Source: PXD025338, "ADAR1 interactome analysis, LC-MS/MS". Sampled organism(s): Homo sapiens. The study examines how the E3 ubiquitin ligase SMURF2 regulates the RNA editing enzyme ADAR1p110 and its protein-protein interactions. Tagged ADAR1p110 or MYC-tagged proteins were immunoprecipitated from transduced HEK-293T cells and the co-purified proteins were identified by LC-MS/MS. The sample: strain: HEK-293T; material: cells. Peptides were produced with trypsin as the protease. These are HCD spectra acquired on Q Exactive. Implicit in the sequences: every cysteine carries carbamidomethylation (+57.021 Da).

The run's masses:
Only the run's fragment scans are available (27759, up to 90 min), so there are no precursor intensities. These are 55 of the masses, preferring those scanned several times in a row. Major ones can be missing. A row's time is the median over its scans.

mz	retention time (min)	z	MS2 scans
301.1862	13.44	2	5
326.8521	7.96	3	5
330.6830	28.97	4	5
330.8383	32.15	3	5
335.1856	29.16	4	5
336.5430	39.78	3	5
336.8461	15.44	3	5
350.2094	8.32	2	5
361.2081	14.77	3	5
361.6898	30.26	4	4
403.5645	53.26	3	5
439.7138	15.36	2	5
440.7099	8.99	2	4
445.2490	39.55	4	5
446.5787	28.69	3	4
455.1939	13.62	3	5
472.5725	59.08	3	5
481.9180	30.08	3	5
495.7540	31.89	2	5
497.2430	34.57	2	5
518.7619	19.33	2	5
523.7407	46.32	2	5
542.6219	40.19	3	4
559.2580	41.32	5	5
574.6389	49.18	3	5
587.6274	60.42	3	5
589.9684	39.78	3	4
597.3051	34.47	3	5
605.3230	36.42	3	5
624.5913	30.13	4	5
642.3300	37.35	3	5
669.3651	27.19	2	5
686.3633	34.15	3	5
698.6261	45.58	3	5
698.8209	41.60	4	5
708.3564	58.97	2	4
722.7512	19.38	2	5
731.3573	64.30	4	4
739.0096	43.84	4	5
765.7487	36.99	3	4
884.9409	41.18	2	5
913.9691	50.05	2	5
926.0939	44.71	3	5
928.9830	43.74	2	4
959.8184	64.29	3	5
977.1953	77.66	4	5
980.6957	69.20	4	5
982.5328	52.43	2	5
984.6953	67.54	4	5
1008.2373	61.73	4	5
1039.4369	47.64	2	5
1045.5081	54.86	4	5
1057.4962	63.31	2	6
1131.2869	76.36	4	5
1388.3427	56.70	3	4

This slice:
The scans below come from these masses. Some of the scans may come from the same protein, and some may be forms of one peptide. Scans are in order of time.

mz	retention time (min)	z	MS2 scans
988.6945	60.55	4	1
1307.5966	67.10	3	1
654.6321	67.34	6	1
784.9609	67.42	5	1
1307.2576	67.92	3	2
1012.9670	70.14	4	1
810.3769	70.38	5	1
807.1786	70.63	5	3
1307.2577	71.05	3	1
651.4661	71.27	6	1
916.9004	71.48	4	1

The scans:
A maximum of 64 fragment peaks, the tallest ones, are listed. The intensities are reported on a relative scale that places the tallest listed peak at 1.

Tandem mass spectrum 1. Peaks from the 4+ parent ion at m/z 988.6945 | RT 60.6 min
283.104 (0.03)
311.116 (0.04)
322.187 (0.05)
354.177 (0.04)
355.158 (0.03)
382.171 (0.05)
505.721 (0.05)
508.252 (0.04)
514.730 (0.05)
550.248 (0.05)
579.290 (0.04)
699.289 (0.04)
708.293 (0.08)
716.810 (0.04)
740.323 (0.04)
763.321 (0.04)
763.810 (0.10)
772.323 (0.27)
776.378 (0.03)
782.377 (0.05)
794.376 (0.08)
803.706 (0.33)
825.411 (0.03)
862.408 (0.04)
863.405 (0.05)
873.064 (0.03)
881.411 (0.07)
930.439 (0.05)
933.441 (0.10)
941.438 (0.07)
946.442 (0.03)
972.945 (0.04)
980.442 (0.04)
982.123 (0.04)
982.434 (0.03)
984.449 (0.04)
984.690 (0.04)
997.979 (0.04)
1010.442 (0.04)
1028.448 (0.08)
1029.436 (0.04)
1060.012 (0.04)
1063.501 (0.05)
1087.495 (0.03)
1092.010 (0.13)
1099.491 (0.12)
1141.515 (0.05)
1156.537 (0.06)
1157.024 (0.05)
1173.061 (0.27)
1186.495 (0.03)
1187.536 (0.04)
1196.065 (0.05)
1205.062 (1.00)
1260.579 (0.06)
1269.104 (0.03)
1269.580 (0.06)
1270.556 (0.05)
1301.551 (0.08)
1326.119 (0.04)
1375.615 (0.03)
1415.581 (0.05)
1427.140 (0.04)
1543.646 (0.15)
Ion assignments:
* 322.19 = b3
* 505.72 = b10-H2O 2+
* 508.25 = b5
* 514.73 = b10 2+
* 550.25 = b11 2+
* 579.29 = b6
* 699.29 = b14-H2O 2+
* 708.29 = b14 2+
* 763.32 = b15-H2O 2+
* 763.81 = b15-NH3 2+
* 772.32 = b15 2+
* 776.38 = b8-H2O
* 794.38 = b8
* 803.71 = y21 3+
* 863.41 = b9-H2O
* 881.41 = b9
* 941.44 = y16 2+
* 984.45 = precursor-NH3 4+
* 997.98 = y17 2+
* 1010.44 = b10-H2O
* 1028.45 = b10
* 1063.50 = y18 2+
* 1092.01 = y19 2+
* 1099.49 = b11
* 1156.54 = y20 2+
* 1196.07 = y21-H2O 2+
* 1205.06 = y21 2+
* 1260.58 = y22-NH3 2+
* 1269.10 = y22 2+
* 1301.55 = b13
* 1326.12 = y23 2+
* 1415.58 = b14
* 1427.14 = y25 2+
* 1543.65 = b15
Peptide matches: {"ALHGEATNSM[Oxidation]ASDNQPEGMISESLDNLESM[Dioxidation]MPNKVR": "20%", "ALHGEATNSM[Oxidation]ASDNQPEGMISESLDNLESMM[Dioxidation]PNKVR": "15%"}
The doubt is over which residue is modified.

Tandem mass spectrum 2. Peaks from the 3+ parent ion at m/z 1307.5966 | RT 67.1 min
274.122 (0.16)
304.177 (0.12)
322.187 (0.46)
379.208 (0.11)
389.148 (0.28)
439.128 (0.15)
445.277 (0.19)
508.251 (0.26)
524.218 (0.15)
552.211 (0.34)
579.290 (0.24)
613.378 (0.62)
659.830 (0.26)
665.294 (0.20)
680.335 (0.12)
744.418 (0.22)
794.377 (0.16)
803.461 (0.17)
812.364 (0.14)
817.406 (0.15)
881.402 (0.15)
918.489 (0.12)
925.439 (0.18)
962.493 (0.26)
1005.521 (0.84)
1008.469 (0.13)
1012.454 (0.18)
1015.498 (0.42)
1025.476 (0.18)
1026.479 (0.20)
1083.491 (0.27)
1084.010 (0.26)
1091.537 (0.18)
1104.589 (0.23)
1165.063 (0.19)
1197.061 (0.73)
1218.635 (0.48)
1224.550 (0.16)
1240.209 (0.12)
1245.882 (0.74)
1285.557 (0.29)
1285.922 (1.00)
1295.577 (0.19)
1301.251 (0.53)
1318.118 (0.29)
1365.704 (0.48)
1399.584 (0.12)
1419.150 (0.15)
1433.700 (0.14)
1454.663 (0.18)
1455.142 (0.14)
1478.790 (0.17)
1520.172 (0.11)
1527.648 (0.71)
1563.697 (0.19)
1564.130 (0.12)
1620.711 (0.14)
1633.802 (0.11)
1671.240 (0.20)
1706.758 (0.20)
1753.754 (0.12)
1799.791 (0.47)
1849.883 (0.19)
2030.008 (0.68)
Ion assignments:
* 304.18 = b3-H2O
* 322.19 = b3
* 379.21 = b4
* 508.25 = b5
* 579.29 = b6
* 613.38 = y5
* 659.83 = y11 2+
* 680.34 = b7
* 744.42 = y6
* 794.38 = b8
* 817.41 = y14 2+
* 881.40 = b9
* 925.44 = y16 2+
* 962.49 = y8
* 1012.45 = b10
* 1083.49 = b11
* 1084.01 = y19 2+
* 1091.54 = y9
* 1165.06 = y21-CH4SO 2+
* 1197.06 = y21 2+
* 1245.88 = y34 3+
* 1285.56 = b13
* 1285.92 = precursor-CH4SO 3+
* 1301.25 = precursor-H2O 3+
* 1318.12 = y23 2+
* 1399.58 = b14
* 1419.15 = y25 2+
* 1433.70 = y12
* 1454.66 = y26 2+
* 1520.17 = y27 2+
* 1527.65 = b15
* 1563.70 = y28 2+
* 1620.71 = y29 2+
* 1633.80 = y14
* 1671.24 = y30 2+
* 1706.76 = y31 2+
* 1753.75 = b17
* 1799.79 = y33 2+
* 1849.88 = y16
Peptide matches: {"ALHGEATNSMASDNQPEGM[Oxidation]ISESLDNLESMMPNKVR isolated at M+1": "98%"}

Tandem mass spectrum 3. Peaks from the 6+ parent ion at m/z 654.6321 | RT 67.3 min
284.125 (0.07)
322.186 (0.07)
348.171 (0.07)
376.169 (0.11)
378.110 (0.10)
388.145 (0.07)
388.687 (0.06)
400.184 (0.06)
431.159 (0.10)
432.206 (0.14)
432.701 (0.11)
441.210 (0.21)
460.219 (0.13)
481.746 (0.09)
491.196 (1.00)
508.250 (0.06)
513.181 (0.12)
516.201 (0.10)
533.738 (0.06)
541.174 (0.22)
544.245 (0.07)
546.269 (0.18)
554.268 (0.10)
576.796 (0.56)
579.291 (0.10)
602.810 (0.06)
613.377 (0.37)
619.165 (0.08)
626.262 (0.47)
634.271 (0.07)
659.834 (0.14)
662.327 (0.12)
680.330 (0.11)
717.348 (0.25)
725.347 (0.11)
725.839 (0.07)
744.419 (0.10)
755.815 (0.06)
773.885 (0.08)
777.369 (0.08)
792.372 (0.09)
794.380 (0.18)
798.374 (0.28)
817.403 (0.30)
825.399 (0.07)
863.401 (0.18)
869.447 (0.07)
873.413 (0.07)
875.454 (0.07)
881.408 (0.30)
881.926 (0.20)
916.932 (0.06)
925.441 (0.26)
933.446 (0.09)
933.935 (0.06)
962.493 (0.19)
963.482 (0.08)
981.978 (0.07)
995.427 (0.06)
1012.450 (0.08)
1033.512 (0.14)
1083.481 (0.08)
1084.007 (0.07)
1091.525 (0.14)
Ion assignments:
* 284.13 = int PEG
* 322.19 = b3
* 388.15 = int ASDN
* 388.69 = b8-H2O 2+
* 431.16 = int PEGM[Oxidation]
* 432.21 = b9-H2O 2+
* 432.70 = b9-NH3 2+
* 441.21 = b9 2+
* 481.75 = y8 2+
* 508.25 = b5
* 533.74 = b11-NH3 2+
* 544.25 = int PEGM[Oxidation]I
* 546.27 = y9 2+
* 579.29 = b6
* 602.81 = y10 2+
* 613.38 = y5
* 634.27 = b13-H2O 2+
* 659.83 = y11 2+
* 662.33 = b7-H2O
* 680.33 = b7
* 717.35 = y12 2+
* 744.42 = y6
* 755.82 = b15-NH3 2+
* 773.89 = y13 2+
* 794.38 = b8
* 798.37 = y21 3+
* 817.40 = y14 2+
* 863.40 = b9-H2O
* 873.41 = y15-NH3 2+
* 875.45 = y7
* 881.41 = b9
* 881.93 = y15 2+
* 916.93 = y16-NH3 2+
* 925.44 = y16 2+
* 962.49 = y8
* 981.98 = y17 2+
* 995.43 = b10-NH3
* 1012.45 = b10
* 1083.48 = b11
* 1084.01 = y19 2+
* 1091.53 = y9
Peptide matches: {"ALHGEATNSMASDNQPEGM[Oxidation]ISESLDNLESMMPNKVR isolated at M+3": "45%", "ALHGEATNSMASDN[Deamidated]QPEGM[Oxidation]ISESLDNLESMMPNKVR isolated at M+2": "40%", "ALHGEATNSMASDNQ[Deamidated]PEGM[Oxidation]ISESLDNLESMMPNKVR isolated at M+2": "10%"}
Deamidation and a 13C precursor both add about 1 Da.

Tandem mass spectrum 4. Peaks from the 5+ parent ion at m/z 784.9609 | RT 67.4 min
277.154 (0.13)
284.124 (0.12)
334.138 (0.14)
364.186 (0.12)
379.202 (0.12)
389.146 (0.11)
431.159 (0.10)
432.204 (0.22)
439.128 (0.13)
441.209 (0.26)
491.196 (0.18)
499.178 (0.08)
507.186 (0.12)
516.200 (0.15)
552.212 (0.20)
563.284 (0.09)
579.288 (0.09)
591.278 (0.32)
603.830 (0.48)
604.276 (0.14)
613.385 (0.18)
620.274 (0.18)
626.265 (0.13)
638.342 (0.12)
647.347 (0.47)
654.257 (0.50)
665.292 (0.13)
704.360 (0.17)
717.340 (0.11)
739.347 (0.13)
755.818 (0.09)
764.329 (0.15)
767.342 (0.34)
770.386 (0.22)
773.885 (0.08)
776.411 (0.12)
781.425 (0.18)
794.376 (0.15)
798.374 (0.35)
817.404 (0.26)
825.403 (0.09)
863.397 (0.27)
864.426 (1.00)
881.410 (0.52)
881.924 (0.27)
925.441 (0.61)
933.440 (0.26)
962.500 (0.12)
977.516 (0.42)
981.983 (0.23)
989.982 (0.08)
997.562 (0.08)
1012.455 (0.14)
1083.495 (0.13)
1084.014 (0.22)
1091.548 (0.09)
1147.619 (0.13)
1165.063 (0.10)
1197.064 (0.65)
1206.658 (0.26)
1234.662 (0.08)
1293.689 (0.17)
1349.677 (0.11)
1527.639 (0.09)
Ion assignments:
* 284.12 = int PEG
* 379.20 = b4
* 431.16 = int PEGM[Oxidation]
* 432.20 = b9-H2O 2+
* 441.21 = b9 2+
* 579.29 = b6
* 613.39 = y5
* 717.34 = y12 2+
* 755.82 = b15-NH3 2+
* 764.33 = b15 2+
* 773.89 = y13 2+
* 794.38 = b8
* 798.37 = y21 3+
* 817.40 = y14 2+
* 863.40 = b9-H2O
* 881.41 = b9
* 881.92 = y15 2+
* 925.44 = y16 2+
* 962.50 = y8
* 981.98 = y17 2+
* 1012.46 = b10
* 1083.50 = b11
* 1084.01 = y19 2+
* 1091.55 = y9
* 1165.06 = y21-CH4SO 2+
* 1197.06 = y21 2+
* 1527.64 = b15
Peptide matches: {"ALHGEATNSMASDNQPEGM[Oxidation]ISESLDNLESMMPNKVR isolated at M+1": "90%"}

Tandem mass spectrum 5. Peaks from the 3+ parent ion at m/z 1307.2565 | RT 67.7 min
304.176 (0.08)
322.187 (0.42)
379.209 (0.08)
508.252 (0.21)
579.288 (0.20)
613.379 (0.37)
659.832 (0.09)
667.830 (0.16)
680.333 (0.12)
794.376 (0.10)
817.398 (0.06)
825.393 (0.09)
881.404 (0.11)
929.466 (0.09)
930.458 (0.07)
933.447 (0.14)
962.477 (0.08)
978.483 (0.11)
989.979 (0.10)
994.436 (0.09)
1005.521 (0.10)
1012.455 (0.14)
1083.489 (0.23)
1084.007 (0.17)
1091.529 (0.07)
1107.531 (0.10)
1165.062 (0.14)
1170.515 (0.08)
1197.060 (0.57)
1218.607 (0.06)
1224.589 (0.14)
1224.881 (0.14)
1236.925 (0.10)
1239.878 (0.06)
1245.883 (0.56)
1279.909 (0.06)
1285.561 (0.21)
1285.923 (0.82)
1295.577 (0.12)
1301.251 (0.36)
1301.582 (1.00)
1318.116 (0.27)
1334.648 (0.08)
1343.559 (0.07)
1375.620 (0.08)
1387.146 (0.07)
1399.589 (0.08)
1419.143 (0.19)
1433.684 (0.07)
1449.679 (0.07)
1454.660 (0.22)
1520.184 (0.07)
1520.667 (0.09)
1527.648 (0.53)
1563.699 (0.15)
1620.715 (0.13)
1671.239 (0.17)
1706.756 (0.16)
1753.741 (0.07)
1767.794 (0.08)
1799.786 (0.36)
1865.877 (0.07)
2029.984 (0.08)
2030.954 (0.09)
Ion assignments:
* 304.18 = b3-H2O
* 322.19 = b3
* 379.21 = b4
* 508.25 = b5
* 579.29 = b6
* 613.38 = y5
* 667.83 = y11 2+
* 680.33 = b7
* 794.38 = b8
* 825.39 = y14 2+
* 881.40 = b9
* 933.45 = y16 2+
* 978.48 = y8
* 989.98 = y17 2+
* 994.44 = b10-H2O
* 1012.46 = b10
* 1083.49 = b11
* 1084.01 = y19 2+
* 1107.53 = y9
* 1165.06 = y21-CH4SO 2+
* 1170.52 = b12
* 1197.06 = y21 2+
* 1245.88 = y34 3+
* 1285.56 = b13
* 1285.92 = precursor-CH4SO 3+
* 1301.25 = precursor-H2O 3+
* 1301.58 = precursor-NH3 3+
* 1318.12 = y23 2+
* 1334.65 = y11
* 1375.62 = y24 2+
* 1387.15 = y25-CH4SO 2+
* 1399.59 = b14
* 1419.14 = y25 2+
* 1449.68 = y12
* 1454.66 = y26 2+
* 1520.18 = y27 2+
* 1527.65 = b15
* 1563.70 = y28 2+
* 1620.72 = y29 2+
* 1671.24 = y30 2+
* 1706.76 = y31 2+
* 1753.74 = b17
* 1767.79 = y33-CH4SO 2+
* 1799.79 = y33 2+
* 1865.88 = y16
Peptide matches: {"ALHGEATNSMASDNQPEGMISESLDNLESM[Oxidation]MPNKVR": "55%", "ALHGEATNSMASDNQPEGMISESLDNLESMM[Oxidation]PNKVR": "45%"}
The doubt is over which residue is modified.

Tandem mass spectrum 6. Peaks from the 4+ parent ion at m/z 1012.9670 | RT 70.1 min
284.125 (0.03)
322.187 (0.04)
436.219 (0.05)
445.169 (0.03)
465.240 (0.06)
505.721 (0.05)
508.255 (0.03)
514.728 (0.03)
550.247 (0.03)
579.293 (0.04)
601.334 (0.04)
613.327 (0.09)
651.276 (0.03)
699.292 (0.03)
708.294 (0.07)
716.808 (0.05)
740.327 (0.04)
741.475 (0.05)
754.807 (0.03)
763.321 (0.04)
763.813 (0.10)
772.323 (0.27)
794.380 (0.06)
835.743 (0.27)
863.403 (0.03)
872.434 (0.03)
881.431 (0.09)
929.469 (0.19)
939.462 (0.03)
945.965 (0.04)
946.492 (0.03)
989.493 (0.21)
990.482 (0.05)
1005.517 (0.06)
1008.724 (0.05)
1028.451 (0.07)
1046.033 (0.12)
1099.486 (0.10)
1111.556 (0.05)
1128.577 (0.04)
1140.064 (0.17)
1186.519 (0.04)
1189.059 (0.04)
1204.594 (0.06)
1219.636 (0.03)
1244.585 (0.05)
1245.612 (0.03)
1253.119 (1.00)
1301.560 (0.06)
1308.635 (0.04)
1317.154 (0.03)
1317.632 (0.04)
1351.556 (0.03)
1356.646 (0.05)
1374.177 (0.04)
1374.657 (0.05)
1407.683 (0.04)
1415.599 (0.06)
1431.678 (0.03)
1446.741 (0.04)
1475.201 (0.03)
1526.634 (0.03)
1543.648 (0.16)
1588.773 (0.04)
Ion assignments:
* 284.13 = int PEG
* 322.19 = b3
* 445.17 = int SDNQ
* 505.72 = b10-H2O 2+
* 508.26 = b5
* 514.73 = b10 2+
* 550.25 = b11 2+
* 579.29 = b6
* 651.28 = b13 2+
* 699.29 = b14-H2O 2+
* 708.29 = b14 2+
* 741.48 = y6
* 763.32 = b15-H2O 2+
* 763.81 = b15-NH3 2+
* 772.32 = b15 2+
* 794.38 = b8
* 835.74 = y22 3+
* 863.40 = b9-H2O
* 872.43 = y15-H2O 2+
* 945.97 = y16 2+
* 989.49 = y17 2+
* 1028.45 = b10
* 1046.03 = y18 2+
* 1099.49 = b11
* 1111.56 = y19 2+
* 1140.06 = y20 2+
* 1186.52 = b12
* 1204.59 = y21 2+
* 1219.64 = y10
* 1244.59 = y22-NH3 2+
* 1253.12 = y22 2+
* 1301.56 = b13
* 1308.64 = y23-NH3 2+
* 1317.15 = y23 2+
* 1374.18 = y24 2+
* 1415.60 = b14
* 1431.68 = y25 2+
* 1446.74 = y12
* 1475.20 = y26 2+
* 1526.63 = b15-NH3
* 1543.65 = b15
Peptide matches: {"ALHGEATNSM[Oxidation]ASDNQPEGMISESLDNLESMMPNKVRK isolated at M+1": "99%"}

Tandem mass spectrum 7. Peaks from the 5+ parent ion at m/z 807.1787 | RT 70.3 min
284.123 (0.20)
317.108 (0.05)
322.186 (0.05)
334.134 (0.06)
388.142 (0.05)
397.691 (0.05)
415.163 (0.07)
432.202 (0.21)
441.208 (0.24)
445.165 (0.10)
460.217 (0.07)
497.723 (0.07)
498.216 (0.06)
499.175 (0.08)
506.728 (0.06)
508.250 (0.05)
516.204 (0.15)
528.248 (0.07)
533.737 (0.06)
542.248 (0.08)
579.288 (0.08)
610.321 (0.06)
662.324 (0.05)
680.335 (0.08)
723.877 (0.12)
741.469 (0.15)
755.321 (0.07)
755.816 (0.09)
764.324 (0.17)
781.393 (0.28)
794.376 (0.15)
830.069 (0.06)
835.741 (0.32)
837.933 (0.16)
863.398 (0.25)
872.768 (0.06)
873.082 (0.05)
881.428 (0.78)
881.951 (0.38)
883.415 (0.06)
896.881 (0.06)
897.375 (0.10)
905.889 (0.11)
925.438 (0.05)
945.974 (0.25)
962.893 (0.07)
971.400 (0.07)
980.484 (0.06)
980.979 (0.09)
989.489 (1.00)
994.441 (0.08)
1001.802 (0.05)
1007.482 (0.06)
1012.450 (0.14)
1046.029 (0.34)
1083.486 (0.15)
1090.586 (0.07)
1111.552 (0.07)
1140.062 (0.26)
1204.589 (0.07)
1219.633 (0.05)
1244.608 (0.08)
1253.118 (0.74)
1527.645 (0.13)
Ion assignments:
* 284.12 = int PEG
* 317.11 = int SDN
* 322.19 = b3
* 388.14 = int ASDN
* 397.69 = b8 2+
* 415.16 = int PEGM
* 432.20 = b9-H2O 2+
* 441.21 = b9 2+
* 445.17 = int SDNQ
* 497.72 = b10-H2O 2+
* 498.22 = b10-NH3 2+
* 506.73 = b10 2+
* 508.25 = b5
* 528.25 = int PEGMI
* 533.74 = b11-NH3 2+
* 542.25 = b11 2+
* 579.29 = b6
* 610.32 = y10 2+
* 662.32 = b7-H2O
* 680.34 = b7
* 723.88 = y12 2+
* 741.47 = y6
* 755.32 = b15-H2O 2+
* 755.82 = b15-NH3 2+
* 764.32 = b15 2+
* 781.39 = y13 2+
* 794.38 = b8
* 835.74 = y22 3+
* 837.93 = y14 2+
* 863.40 = b9-H2O
* 896.88 = b18-H2O 2+
* 897.38 = b18-NH3 2+
* 905.89 = b18 2+
* 945.97 = y16 2+
* 962.89 = b19-NH3 2+
* 971.40 = b19 2+
* 980.48 = y17-H2O 2+
* 980.98 = y17-NH3 2+
* 989.49 = y17 2+
* 994.44 = b10-H2O
* 1007.48 = y27 3+
* 1012.45 = b10
* 1046.03 = y18 2+
* 1083.49 = b11
* 1090.59 = y9
* 1111.55 = y19 2+
* 1140.06 = y20 2+
* 1204.59 = y21 2+
* 1219.63 = y10
* 1244.61 = y22-NH3 2+
* 1253.12 = y22 2+
* 1527.65 = b15
Peptide matches: {"ALHGEATNSMASDNQPEGMISESLDNLESMMPNKVRK": "99%"}

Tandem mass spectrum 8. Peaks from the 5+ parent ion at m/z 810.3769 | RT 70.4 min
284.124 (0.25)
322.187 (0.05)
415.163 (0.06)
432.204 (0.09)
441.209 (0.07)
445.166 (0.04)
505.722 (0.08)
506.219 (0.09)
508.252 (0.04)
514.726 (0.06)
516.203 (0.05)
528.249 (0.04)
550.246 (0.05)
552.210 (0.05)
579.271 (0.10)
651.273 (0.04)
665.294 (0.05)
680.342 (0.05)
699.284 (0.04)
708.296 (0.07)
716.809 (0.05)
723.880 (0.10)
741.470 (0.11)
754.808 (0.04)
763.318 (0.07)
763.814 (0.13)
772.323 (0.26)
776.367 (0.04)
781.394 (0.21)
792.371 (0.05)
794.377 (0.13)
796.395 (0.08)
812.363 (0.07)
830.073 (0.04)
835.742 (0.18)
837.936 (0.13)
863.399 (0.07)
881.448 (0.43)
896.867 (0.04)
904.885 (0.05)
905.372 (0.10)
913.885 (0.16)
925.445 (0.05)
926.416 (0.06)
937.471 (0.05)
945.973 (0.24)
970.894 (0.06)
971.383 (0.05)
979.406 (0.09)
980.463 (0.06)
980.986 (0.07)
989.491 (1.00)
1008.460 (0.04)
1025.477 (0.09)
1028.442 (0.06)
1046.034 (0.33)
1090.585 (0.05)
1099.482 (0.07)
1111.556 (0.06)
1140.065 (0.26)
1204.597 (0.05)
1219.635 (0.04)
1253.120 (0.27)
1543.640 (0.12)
Compared with scan 7, this peptide measures about 15.99 Da heavier. Recurring here: scan 7's y16 2+, y17 2+, y18 2+, y19 2+, y20 2+, y21 2+, y22 2+ and y22 3+. Moved by the same mass, divided by the ion's charge: scan 7's b10 to 1028.44, b10 2+ to 514.73, b11 to 1099.48, b11 2+ to 550.25, b15 to 1543.64.
Ion assignments:
* 284.12 = int PEG
* 322.19 = b3
* 415.16 = int PEGM
* 432.20 = b9-H2O 2+
* 441.21 = b9 2+
* 445.17 = int SDNQ
* 505.72 = b10-H2O 2+
* 506.22 = b10-NH3 2+
* 508.25 = b5
* 514.73 = b10 2+
* 528.25 = int PEGMI
* 550.25 = b11 2+
* 651.27 = b13 2+
* 680.34 = b7
* 699.28 = b14-H2O 2+
* 708.30 = b14 2+
* 723.88 = y12 2+
* 741.47 = y6
* 763.32 = b15-H2O 2+
* 763.81 = b15-NH3 2+
* 772.32 = b15 2+
* 776.37 = b8-H2O
* 781.39 = y13 2+
* 794.38 = b8
* 835.74 = y22 3+
* 837.94 = y14 2+
* 863.40 = b9-H2O
* 881.45 = y15 2+
* 904.89 = b18-H2O 2+
* 905.37 = b18-NH3 2+
* 913.89 = b18 2+
* 937.47 = y16-NH3 2+
* 945.97 = y16 2+
* 970.89 = b19-NH3 2+
* 979.41 = b19 2+
* 980.99 = y17-NH3 2+
* 989.49 = y17 2+
* 1028.44 = b10
* 1046.03 = y18 2+
* 1090.59 = y9
* 1099.48 = b11
* 1111.56 = y19 2+
* 1140.07 = y20 2+
* 1204.60 = y21 2+
* 1219.64 = y10
* 1253.12 = y22 2+
* 1543.64 = b15
Peptide matches: {"ALHGEATNSM[Oxidation]ASDNQPEGMISESLDNLESMMPNKVRK": "99%"}

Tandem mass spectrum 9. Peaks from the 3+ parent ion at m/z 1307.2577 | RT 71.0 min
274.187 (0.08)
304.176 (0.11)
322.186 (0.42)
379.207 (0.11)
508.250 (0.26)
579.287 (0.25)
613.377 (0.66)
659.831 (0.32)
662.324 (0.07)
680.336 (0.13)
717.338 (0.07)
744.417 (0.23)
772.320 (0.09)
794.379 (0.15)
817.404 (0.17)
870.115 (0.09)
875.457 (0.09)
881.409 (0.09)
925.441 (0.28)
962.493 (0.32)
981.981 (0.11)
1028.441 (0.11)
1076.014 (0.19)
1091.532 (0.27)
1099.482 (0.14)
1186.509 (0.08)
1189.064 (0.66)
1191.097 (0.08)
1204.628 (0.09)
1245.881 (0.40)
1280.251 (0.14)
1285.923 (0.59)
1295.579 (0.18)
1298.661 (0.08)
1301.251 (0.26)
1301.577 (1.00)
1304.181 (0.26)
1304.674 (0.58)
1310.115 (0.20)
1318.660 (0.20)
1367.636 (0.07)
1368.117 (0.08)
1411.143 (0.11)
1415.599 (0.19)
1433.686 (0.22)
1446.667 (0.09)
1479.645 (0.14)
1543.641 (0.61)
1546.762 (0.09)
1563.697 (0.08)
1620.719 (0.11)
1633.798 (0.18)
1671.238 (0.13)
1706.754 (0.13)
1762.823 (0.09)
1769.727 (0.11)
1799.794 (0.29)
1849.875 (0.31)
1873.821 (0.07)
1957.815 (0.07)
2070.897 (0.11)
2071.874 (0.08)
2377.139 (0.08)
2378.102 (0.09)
Compared with scan 8, this peptide measures about 128.10 Da lighter. Shared peaks include scan 8's b3, b5, b7, b8, b10, b11, b15 and b15 2+. Shifted by that mass, divided by the ion's charge: that scan's y6 to 613.38 (y5 here), y9 to 962.49 (y8 here), y10 to 1091.53 (y9 here), y12 2+ to 659.83 (y11 2+ here), y13 2+ to 717.34 (y12 2+ here).
Ion assignments:
* 274.19 = y2
* 304.18 = b3-H2O
* 322.19 = b3
* 379.21 = b4
* 508.25 = b5
* 579.29 = b6
* 613.38 = y5
* 659.83 = y11 2+
* 662.32 = b7-H2O
* 680.34 = b7
* 717.34 = y12 2+
* 744.42 = y6
* 772.32 = b15 2+
* 794.38 = b8
* 817.40 = y14 2+
* 875.46 = y7
* 881.41 = b9
* 925.44 = y16 2+
* 962.49 = y8
* 981.98 = y17 2+
* 1028.44 = b10
* 1076.01 = y19 2+
* 1091.53 = y9
* 1099.48 = b11
* 1186.51 = b12
* 1189.06 = y21 2+
* 1204.63 = y10
* 1245.88 = y34 3+
* 1285.92 = precursor-CH4SO 3+
* 1301.25 = precursor-H2O 3+
* 1301.58 = precursor-H2O 3+ isotope
* 1310.12 = y23 2+
* 1318.66 = y11
* 1367.64 = y24 2+
* 1411.14 = y25 2+
* 1415.60 = b14
* 1433.69 = y12
* 1446.67 = y26 2+
* 1479.65 = b28 2+
* 1543.64 = b15
* 1546.76 = y13
* 1563.70 = y28 2+
* 1620.72 = y29 2+
* 1633.80 = y14
* 1671.24 = y30 2+
* 1706.75 = y31 2+
* 1762.82 = y15
* 1769.73 = b17
* 1799.79 = y33 2+
* 1849.88 = y16
* 1957.82 = b19
* 2070.90 = b20
* 2377.14 = y21
Peptide matches: {"ALHGEATNSM[Oxidation]ASDNQPEGMISESLDNLESMMPNKVR": "99%"}

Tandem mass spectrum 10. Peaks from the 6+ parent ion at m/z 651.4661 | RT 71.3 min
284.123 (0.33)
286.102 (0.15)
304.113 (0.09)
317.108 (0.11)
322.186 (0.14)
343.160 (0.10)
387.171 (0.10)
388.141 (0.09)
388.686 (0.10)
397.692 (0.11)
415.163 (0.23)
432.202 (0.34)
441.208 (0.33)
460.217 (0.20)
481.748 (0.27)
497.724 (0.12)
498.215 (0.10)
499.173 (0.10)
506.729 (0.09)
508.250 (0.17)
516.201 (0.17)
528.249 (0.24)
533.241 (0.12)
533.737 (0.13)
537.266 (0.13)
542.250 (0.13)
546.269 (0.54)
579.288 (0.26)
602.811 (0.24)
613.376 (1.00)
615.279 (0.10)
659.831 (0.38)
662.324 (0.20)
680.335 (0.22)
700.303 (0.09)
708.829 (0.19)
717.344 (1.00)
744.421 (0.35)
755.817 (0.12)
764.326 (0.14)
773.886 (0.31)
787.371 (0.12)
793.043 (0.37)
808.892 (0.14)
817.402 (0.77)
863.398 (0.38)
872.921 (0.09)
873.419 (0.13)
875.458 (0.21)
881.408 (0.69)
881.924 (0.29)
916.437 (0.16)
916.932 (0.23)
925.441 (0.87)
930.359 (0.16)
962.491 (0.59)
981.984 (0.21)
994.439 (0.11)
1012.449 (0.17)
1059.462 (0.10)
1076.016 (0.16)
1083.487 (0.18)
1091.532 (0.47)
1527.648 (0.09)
Against scan 9, the neutral mass is about 16.00 Da lighter. The peaks in common include that scan's y8, y9, y11 2+, y12 2+, y14 2+, y16 2+, y17 2+ and y19 2+. Shifted by that mass, divided by the ion's charge: that scan's b10 to 1012.45, b11 to 1083.49, b15 to 1527.65, b15 2+ to 764.33.
Ion assignments:
* 284.12 = int PEG
* 286.10 = int SES-H2O
* 304.11 = int SES
* 317.11 = int SDN
* 322.19 = b3
* 343.16 = int LDN
* 388.69 = b8-H2O 2+
* 397.69 = b8 2+
* 415.16 = int PEGM
* 432.20 = b9-H2O 2+
* 441.21 = b9 2+
* 481.75 = y8 2+
* 497.72 = b10-H2O 2+
* 498.22 = b10-NH3 2+
* 506.73 = b10 2+
* 508.25 = b5
* 528.25 = int PEGMI
* 533.24 = b11-H2O 2+
* 533.74 = b11-NH3 2+
* 537.27 = y9-H2O 2+
* 542.25 = b11 2+
* 546.27 = y9 2+
* 579.29 = b6
* 602.81 = y10 2+
* 613.38 = y5
* 615.28 = int PEGMIS
* 659.83 = y11 2+
* 662.32 = b7-H2O
* 680.34 = b7
* 700.30 = b14 2+
* 708.83 = y12-NH3 2+
* 717.34 = y12 2+
* 744.42 = y6
* 755.82 = b15-NH3 2+
* 764.33 = b15 2+
* 773.89 = y13 2+
* 793.04 = y21 3+
* 808.89 = y14-NH3 2+
* 817.40 = y14 2+
* 863.40 = b9-H2O
* 872.92 = y15-H2O 2+
* 873.42 = y15-NH3 2+
* 875.46 = y7
* 881.41 = b9
* 881.92 = y15 2+
* 916.44 = y16-H2O 2+
* 916.93 = y16-NH3 2+
* 925.44 = y16 2+
* 962.49 = y8
* 981.98 = y17 2+
* 994.44 = b10-H2O
* 1012.45 = b10
* 1076.02 = y19 2+
* 1083.49 = b11
* 1091.53 = y9
* 1527.65 = b15
Peptide matches: {"ALHGEATNSMASDNQPEGMISESLDNLESMMPNKVR": "99%"}

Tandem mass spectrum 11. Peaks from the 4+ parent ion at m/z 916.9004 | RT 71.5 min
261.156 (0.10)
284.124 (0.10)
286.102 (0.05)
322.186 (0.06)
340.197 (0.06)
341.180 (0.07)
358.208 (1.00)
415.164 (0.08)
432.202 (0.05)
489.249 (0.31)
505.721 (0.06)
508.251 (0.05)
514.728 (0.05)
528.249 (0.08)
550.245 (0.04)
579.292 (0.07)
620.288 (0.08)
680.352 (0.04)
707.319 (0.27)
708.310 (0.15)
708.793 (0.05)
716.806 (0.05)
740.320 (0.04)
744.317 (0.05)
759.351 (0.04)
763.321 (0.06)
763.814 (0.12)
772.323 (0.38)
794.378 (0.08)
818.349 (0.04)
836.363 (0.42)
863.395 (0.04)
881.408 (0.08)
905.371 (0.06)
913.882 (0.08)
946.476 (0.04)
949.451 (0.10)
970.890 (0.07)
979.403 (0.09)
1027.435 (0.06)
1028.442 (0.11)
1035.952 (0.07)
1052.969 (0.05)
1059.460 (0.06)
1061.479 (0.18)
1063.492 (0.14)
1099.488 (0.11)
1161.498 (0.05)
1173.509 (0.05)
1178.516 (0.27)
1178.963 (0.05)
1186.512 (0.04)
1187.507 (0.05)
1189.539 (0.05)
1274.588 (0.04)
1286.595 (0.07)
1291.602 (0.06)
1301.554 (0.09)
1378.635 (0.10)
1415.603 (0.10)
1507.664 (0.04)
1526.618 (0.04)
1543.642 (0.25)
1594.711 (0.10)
Relative to scan 9, this peptide measures about 255.18 Da lighter. Shared peaks include that scan's b8, b9, b10, b11, b12, b14, b15 and b15 2+. Moved by the same mass: that scan's y5 to 358.21 (y3 here), y6 to 489.25 (y4 here), y7 to 620.29 (y5 here), y8 to 707.32 (y6 here), y9 to 836.36 (y7 here).
Ion assignments:
* 261.16 = y2
* 284.12 = int PEG
* 322.19 = b3
* 340.20 = y3-H2O
* 341.18 = y3-NH3
* 358.21 = y3
* 415.16 = int PEGM
* 432.20 = b9-H2O 2+
* 489.25 = y4
* 505.72 = b10-H2O 2+
* 508.25 = b5
* 514.73 = b10 2+
* 528.25 = int PEGMI
* 550.25 = b11 2+
* 579.29 = b6
* 620.29 = y5
* 707.32 = y6
* 763.32 = b15-H2O 2+
* 763.81 = b15-NH3 2+
* 772.32 = b15 2+
* 794.38 = b8
* 818.35 = y7-H2O
* 836.36 = y7
* 863.40 = b9-H2O
* 881.41 = b9
* 905.37 = b18-NH3 2+
* 913.88 = b18 2+
* 949.45 = y8
* 970.89 = b19-NH3 2+
* 979.40 = b19 2+
* 1027.44 = b20-NH3 2+
* 1028.44 = b10
* 1035.95 = b20 2+
* 1052.97 = y19-NH3 2+
* 1061.48 = y19 2+
* 1063.49 = y9
* 1099.49 = b11
* 1161.50 = y10-NH3
* 1173.51 = y21-H2O 2+
* 1178.52 = y10
* 1186.51 = b12
* 1187.51 = b23 2+
* 1274.59 = y11-NH3
* 1291.60 = y11
* 1301.55 = b13
* 1378.64 = y12
* 1415.60 = b14
* 1507.66 = y13
* 1526.62 = b15-NH3
* 1543.64 = b15
* 1594.71 = y14
Peptide matches: {"ALHGEATNSM[Oxidation]ASDNQPEGMISESLDNLESMMPNK": "99%"}

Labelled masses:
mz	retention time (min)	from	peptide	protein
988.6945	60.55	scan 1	ALHGEATNSM[Oxidation]ASDNQPEGMISESLDNLESM[Dioxidation]MPNKVR (only a guess)	ADAR, if the peptide is right
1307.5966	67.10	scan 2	ALHGEATNSMASDNQPEGM[Oxidation]ISESLDNLESMMPNKVR isolated at M+1	ADAR
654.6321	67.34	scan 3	ALHGEATNSMASDNQPEGM[Oxidation]ISESLDNLESMMPNKVR isolated at M+3 (uncertain)	ADAR
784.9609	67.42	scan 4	ALHGEATNSMASDNQPEGM[Oxidation]ISESLDNLESMMPNKVR isolated at M+1	ADAR
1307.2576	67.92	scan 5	ALHGEATNSMASDNQPEGMISESLDNLESM[Oxidation]MPNKVR (site uncertain)	ADAR
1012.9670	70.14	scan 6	ALHGEATNSM[Oxidation]ASDNQPEGMISESLDNLESMMPNKVRK isolated at M+1	ADAR
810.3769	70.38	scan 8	ALHGEATNSM[Oxidation]ASDNQPEGMISESLDNLESMMPNKVRK	ADAR
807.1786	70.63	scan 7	ALHGEATNSMASDNQPEGMISESLDNLESMMPNKVRK	ADAR
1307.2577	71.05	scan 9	ALHGEATNSM[Oxidation]ASDNQPEGMISESLDNLESMMPNKVR	ADAR
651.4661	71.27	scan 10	ALHGEATNSMASDNQPEGMISESLDNLESMMPNKVR	ADAR
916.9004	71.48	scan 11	ALHGEATNSM[Oxidation]ASDNQPEGMISESLDNLESMMPNK	ADAR

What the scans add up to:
- Scans 2, 3, 4, 5, 6, 7, 8, 9, 10 and 11: 3 peptides of Double-stranded RNA-specific adenosine deaminase (ADAR, P55265). These scans cover residues 679-715 of its 1226 residues. Scan 1 may belong here too.